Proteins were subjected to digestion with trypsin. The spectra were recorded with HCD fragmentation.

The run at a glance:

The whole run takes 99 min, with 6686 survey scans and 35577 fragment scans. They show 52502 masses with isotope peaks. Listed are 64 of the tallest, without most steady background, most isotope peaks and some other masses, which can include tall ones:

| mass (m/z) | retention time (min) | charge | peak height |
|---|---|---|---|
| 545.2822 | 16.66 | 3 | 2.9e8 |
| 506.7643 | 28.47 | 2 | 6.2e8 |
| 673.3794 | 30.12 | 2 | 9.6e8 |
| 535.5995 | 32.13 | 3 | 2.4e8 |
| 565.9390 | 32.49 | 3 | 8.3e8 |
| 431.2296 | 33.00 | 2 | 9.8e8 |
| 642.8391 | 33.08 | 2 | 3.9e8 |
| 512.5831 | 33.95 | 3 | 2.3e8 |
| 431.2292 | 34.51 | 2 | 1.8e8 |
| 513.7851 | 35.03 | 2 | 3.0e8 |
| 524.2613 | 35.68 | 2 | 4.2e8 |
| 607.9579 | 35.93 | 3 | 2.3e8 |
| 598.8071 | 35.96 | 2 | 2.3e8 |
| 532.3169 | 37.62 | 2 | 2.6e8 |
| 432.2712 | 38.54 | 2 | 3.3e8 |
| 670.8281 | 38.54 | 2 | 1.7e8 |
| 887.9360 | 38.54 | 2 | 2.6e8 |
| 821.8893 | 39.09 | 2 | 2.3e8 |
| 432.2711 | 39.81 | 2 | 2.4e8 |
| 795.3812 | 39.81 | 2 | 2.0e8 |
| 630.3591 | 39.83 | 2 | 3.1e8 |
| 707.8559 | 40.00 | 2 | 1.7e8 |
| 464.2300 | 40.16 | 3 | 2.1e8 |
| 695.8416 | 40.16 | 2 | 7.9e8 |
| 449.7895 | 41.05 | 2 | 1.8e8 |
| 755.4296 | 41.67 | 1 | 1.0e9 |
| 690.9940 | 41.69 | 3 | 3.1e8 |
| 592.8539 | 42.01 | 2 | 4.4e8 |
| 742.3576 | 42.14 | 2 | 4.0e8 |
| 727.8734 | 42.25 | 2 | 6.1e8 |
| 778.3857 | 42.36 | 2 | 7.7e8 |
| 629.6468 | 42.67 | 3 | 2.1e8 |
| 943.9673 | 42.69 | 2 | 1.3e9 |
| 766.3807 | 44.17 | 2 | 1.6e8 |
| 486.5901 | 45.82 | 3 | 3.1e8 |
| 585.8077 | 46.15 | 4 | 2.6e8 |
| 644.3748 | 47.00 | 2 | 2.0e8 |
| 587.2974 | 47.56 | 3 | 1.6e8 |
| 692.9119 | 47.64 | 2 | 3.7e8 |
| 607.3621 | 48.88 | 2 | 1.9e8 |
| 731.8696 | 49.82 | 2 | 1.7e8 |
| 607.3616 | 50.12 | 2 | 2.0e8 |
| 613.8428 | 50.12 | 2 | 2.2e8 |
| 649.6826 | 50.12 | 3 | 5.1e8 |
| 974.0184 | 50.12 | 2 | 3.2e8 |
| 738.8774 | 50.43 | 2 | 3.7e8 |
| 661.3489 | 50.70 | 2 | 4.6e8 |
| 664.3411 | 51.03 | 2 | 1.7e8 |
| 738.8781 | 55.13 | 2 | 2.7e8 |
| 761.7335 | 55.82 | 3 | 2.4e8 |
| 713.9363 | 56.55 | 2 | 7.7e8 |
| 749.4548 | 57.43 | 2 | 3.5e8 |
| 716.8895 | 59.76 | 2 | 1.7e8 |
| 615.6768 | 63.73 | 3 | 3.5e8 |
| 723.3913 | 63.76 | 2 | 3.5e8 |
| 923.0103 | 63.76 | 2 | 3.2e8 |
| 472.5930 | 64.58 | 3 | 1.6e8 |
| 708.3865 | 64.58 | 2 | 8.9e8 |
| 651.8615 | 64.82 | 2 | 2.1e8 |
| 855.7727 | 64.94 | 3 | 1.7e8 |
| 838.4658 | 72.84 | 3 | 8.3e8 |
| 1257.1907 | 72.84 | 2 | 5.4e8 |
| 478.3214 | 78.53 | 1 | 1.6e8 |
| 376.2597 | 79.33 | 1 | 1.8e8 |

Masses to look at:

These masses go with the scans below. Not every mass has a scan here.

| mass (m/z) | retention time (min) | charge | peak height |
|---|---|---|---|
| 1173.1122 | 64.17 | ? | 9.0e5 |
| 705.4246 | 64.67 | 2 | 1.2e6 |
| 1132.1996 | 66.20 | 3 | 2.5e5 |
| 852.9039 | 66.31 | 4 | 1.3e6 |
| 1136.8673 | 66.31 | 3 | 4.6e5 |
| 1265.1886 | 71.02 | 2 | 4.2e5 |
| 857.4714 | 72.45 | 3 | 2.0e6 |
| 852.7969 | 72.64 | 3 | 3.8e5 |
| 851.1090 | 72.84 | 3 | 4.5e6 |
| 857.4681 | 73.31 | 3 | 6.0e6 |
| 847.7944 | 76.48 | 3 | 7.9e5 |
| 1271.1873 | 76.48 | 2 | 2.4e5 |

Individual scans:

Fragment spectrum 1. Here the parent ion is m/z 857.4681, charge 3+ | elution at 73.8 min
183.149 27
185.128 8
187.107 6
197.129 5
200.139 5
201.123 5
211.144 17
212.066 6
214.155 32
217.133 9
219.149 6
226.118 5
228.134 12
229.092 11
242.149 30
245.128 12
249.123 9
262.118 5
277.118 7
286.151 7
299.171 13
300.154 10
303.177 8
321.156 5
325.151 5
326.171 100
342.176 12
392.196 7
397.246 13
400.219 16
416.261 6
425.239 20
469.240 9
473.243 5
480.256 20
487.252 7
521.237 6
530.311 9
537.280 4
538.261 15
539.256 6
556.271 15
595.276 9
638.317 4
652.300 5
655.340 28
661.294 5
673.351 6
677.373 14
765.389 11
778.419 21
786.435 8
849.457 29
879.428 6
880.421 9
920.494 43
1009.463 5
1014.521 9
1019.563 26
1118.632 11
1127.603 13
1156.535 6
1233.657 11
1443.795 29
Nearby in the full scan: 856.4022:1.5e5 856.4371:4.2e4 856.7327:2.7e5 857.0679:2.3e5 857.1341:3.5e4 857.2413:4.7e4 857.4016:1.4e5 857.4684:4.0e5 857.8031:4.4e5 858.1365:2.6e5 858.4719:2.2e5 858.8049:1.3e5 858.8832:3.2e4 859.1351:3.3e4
Peaks accounted for:
303.18 → y2
416.26 → y3
677.37 → y5
778.42 → y6
849.46 → y7
920.49 → y8
1019.56 → y9
1118.63 → y10
1233.66 → y11
1443.80 → y13
242.15 → b2
299.17 → b3
400.22 → b4
487.25 → b5
673.35 → b7
786.44 → b8
1014.52 → b10
1127.60 → b11
286.15 → y2-17
469.24 → b5-18
556.27 → b6-18
655.34 → b7-18
214.16 → a2
183.15 → internal LP-28
187.11 → internal SV
200.14 → internal IN-28
211.14 → internal LP
228.13 → internal IN
229.09 → internal NN
249.12 → internal TF
262.12 → internal FN
326.17 → internal PLD
342.18 → internal INN
425.24 → internal PLDV
Peptide call: (+57.02)-LAGTSSVINNLPLDVVAATFNLQR
ID confidence: 70%

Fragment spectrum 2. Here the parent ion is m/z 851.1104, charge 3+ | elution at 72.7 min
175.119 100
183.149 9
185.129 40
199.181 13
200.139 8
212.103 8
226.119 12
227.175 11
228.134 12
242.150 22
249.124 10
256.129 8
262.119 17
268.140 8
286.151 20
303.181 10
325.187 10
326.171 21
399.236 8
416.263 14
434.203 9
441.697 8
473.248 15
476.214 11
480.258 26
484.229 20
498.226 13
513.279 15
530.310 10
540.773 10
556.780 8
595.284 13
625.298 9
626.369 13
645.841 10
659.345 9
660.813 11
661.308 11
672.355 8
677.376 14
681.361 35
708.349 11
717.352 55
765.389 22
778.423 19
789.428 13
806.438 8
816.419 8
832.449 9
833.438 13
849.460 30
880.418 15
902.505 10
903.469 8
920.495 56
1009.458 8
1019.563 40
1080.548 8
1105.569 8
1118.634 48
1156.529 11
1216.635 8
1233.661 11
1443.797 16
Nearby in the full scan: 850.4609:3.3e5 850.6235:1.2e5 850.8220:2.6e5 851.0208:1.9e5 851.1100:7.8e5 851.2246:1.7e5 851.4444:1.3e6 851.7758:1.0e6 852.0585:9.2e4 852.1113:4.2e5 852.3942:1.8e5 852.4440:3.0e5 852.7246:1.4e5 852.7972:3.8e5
Peaks accounted for: no ion series assigned
Peptide call: none found

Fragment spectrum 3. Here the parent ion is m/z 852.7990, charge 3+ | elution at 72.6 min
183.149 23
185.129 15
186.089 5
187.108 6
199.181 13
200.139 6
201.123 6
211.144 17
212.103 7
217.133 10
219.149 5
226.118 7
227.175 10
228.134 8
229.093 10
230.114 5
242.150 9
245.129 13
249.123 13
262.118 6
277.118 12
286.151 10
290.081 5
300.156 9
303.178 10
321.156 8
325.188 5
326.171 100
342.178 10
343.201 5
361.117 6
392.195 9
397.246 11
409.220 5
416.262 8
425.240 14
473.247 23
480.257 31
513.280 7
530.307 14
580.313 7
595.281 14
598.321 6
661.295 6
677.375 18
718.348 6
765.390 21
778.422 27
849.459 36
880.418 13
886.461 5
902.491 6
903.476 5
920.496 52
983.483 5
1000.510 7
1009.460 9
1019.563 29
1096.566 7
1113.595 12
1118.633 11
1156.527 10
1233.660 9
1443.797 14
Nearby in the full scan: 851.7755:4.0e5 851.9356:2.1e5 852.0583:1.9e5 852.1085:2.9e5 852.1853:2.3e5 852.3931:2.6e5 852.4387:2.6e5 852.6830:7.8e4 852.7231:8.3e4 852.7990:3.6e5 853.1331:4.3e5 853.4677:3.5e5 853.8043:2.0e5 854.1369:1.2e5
Peaks accounted for: no ion series assigned
Peptide call: no reliable match

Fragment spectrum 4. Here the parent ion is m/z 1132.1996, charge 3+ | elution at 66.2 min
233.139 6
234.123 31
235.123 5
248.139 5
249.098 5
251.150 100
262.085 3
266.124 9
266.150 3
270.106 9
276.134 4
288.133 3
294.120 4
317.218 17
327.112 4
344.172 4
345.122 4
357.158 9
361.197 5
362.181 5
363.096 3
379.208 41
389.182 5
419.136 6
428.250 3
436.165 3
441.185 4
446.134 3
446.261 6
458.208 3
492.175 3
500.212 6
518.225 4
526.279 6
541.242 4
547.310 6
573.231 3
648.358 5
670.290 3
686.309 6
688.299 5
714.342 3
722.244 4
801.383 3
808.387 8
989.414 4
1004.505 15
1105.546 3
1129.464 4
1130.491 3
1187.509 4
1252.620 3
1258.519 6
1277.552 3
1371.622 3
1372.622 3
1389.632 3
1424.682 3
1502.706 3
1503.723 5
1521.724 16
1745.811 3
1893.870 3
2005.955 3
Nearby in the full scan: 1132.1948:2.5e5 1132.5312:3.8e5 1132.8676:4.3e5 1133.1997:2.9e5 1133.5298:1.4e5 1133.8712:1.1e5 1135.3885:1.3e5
Peaks accounted for:
317.22 → y3
446.26 → y4
547.31 → y5
648.36 → y6
808.39 → y7
1004.51 → y9
1105.55 → y10
1252.62 → y11
1424.68 → y13
1521.72 → y14
1745.81 → y16
2005.96 → y18
251.15 → b2
379.21 → b3
526.28 → b4
686.31 → b5
989.41 → b8
1389.63 → b11
1502.71 → b12
428.25 → y4-18
1503.72 → y14-18
233.14 → b2-18
361.20 → b3-18
362.18 → b3-17
1258.52 → b10-18
1371.62 → b11-18
248.14 → internal QF-28
262.09 → internal C(+57.02)T
266.12 → internal HQ
270.11 → internal PGD
276.13 → internal QF
288.13 → internal TW
357.16 → internal PVC(+57.02)
363.10 → internal C(+57.02)SD
389.18 → internal TWT
436.17 → internal QFC(+57.02)
458.21 → internal TPVC(+57.02)
492.18 → internal C(+57.02)TTE
518.23 → internal PGDFT
688.30 → internal PVC(+57.02)TTE
1372.62 → b11-18 M+1
Peptide call: LHQFC(+57.02)SDTWTILFSHPGDFTPVC(+57.02)TTELGK
ID confidence: 99%

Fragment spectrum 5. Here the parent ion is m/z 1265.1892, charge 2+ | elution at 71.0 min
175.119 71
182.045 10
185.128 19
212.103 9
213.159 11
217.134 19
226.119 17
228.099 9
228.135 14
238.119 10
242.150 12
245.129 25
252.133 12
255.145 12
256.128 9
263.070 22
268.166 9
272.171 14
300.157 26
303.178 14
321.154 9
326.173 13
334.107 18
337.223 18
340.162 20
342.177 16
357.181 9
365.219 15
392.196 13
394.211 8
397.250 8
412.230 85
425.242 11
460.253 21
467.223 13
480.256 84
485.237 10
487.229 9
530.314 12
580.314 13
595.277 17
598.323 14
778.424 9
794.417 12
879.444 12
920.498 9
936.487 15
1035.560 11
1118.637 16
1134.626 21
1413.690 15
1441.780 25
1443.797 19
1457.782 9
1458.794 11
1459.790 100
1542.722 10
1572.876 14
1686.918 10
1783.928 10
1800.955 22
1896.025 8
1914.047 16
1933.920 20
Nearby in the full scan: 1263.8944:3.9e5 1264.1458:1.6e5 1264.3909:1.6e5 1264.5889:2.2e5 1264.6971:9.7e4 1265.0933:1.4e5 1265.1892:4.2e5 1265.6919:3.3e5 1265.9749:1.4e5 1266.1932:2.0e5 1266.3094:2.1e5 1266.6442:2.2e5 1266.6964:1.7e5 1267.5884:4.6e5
Peaks accounted for: no ion series assigned
Peptide call: none found

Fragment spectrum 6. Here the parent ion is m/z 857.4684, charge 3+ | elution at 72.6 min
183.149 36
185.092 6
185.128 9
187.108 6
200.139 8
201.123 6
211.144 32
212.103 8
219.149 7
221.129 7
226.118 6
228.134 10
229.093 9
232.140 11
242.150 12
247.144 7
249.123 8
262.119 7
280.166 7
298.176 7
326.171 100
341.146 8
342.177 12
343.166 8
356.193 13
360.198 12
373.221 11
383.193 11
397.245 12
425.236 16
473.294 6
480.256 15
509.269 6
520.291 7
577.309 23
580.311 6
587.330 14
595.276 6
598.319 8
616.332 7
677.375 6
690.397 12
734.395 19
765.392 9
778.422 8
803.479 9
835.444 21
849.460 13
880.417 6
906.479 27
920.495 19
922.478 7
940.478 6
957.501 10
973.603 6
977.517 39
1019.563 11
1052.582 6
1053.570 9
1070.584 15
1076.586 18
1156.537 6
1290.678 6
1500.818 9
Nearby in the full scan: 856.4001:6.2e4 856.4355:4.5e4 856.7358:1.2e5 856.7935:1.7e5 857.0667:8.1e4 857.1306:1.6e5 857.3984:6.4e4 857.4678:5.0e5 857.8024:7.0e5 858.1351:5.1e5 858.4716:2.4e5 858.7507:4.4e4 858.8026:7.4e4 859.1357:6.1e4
Peaks accounted for: no ion series assigned
Peptide call: not identified

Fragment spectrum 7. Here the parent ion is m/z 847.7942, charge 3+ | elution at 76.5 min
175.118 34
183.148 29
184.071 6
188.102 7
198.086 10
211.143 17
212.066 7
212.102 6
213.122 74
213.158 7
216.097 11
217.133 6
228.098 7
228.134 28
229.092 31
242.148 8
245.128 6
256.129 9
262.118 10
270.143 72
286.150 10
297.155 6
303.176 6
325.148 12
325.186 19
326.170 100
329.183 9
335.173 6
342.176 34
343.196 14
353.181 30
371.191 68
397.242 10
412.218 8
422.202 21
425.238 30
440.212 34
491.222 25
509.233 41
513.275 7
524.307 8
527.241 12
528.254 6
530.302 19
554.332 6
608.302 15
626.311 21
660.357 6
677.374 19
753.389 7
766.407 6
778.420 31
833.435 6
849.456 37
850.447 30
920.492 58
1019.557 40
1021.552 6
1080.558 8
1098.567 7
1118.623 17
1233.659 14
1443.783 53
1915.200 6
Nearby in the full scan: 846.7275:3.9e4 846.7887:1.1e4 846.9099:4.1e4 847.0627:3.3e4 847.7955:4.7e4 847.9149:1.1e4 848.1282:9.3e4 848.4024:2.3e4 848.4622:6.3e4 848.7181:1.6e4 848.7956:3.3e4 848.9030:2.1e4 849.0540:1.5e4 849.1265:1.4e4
Peaks accounted for:
175.12 → y1
303.18 → y2
530.30 → y4
677.37 → y5
778.42 → y6
849.46 → y7
920.49 → y8
1019.56 → y9
1118.62 → y10
1233.66 → y11
1443.78 → y13
213.12 → b2
270.14 → b3
371.19 → b4
1098.57 → b11
286.15 → y2-17
513.28 → y4-17
353.18 → b4-18
440.21 → b5-18
527.24 → b6-18
626.31 → b7-18
1080.56 → b11-18
242.15 → a3
343.20 → a4
183.15 → internal LP-28
211.14 → internal LP
213.16 → internal VI
228.13 → internal IN
229.09 → internal NN
262.12 → internal FN
325.19 → internal NLP
326.17 → internal PLD
342.18 → internal INN
425.24 → internal PLDV
524.31 → internal PLDVV
Peptide call: (+27.99)-LAGTSSVINNLPLDVVAATFNLQR
ID confidence: 90%

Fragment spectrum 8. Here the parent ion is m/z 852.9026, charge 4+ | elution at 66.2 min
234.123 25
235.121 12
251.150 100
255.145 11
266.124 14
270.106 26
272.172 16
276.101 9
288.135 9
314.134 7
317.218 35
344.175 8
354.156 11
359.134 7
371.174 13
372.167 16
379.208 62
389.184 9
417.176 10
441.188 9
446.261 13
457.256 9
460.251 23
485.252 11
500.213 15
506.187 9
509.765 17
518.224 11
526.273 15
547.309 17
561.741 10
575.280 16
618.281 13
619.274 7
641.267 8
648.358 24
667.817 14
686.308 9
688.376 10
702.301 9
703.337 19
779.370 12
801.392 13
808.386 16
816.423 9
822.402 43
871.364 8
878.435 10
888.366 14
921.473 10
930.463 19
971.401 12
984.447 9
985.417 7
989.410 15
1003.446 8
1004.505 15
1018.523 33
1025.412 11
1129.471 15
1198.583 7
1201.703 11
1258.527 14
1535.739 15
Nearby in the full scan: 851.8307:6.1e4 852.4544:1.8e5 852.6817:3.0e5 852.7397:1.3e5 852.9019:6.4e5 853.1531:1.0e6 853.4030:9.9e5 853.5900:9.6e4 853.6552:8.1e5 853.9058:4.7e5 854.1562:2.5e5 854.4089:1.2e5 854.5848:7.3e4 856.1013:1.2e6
Relative to scan 4, the neutral mass is about 14.00 Da heavier. The peaks in common include scan 4's b3, b4, b5, b8, y3, y4, y5 and y6. Moved by the same mass: that scan's y7 to 822.40, y9 to 1018.52, y14 to 1535.74.
Peaks accounted for:
317.22 → y3
446.26 → y4
547.31 → y5
648.36 → y6
822.40 → y7
921.47 → y8
1018.52 → y9
509.77 → y9^2
1535.74 → y14
251.15 → b2
379.21 → b3
526.27 → b4
686.31 → b5
888.37 → b7
989.41 → b8
971.40 → b8-18
1258.53 → b10-18
235.12 → internal HP
266.12 → internal HQ
270.11 → internal PGD
276.10 → internal C(+71.04)T
288.14 → internal TW
354.16 → internal FSH-18
371.17 → internal PVC(+71.04)
372.17 → internal FSH
389.18 → internal TWT
417.18 → internal PGDF
485.25 → internal LFSH
506.19 → internal C(+71.04)TTE
518.22 → internal PGDFT
Peptide call: LHQFC(+57.02)SDTWTILFSHPGDFTPVC(+71.04)TTELGK
ID confidence: 90%

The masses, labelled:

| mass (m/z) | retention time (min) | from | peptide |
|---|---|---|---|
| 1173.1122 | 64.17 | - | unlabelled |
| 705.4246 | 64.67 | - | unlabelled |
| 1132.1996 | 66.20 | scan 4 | LHQFC(+57.02)SDTWTILFSHPGDFTPVC(+57.02)TTELGK |
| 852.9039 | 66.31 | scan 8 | LHQFC(+57.02)SDTWTILFSHPGDFTPVC(+71.04)TTELGK |
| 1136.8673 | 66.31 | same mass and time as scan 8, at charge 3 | LHQFC(+57.02)SDTWTILFSHPGDFTPVC(+71.04)TTELGK |
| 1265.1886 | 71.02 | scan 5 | unlabelled |
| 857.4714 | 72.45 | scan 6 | unlabelled |
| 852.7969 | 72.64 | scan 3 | unlabelled |
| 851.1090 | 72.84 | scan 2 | unlabelled |
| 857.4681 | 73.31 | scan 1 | (+57.02)-LAGTSSVINNLPLDVVAATFNLQR (uncertain) |
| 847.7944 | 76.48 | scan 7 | (+27.99)-LAGTSSVINNLPLDVVAATFNLQR |
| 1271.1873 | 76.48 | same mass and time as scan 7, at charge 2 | (+27.99)-LAGTSSVINNLPLDVVAATFNLQR |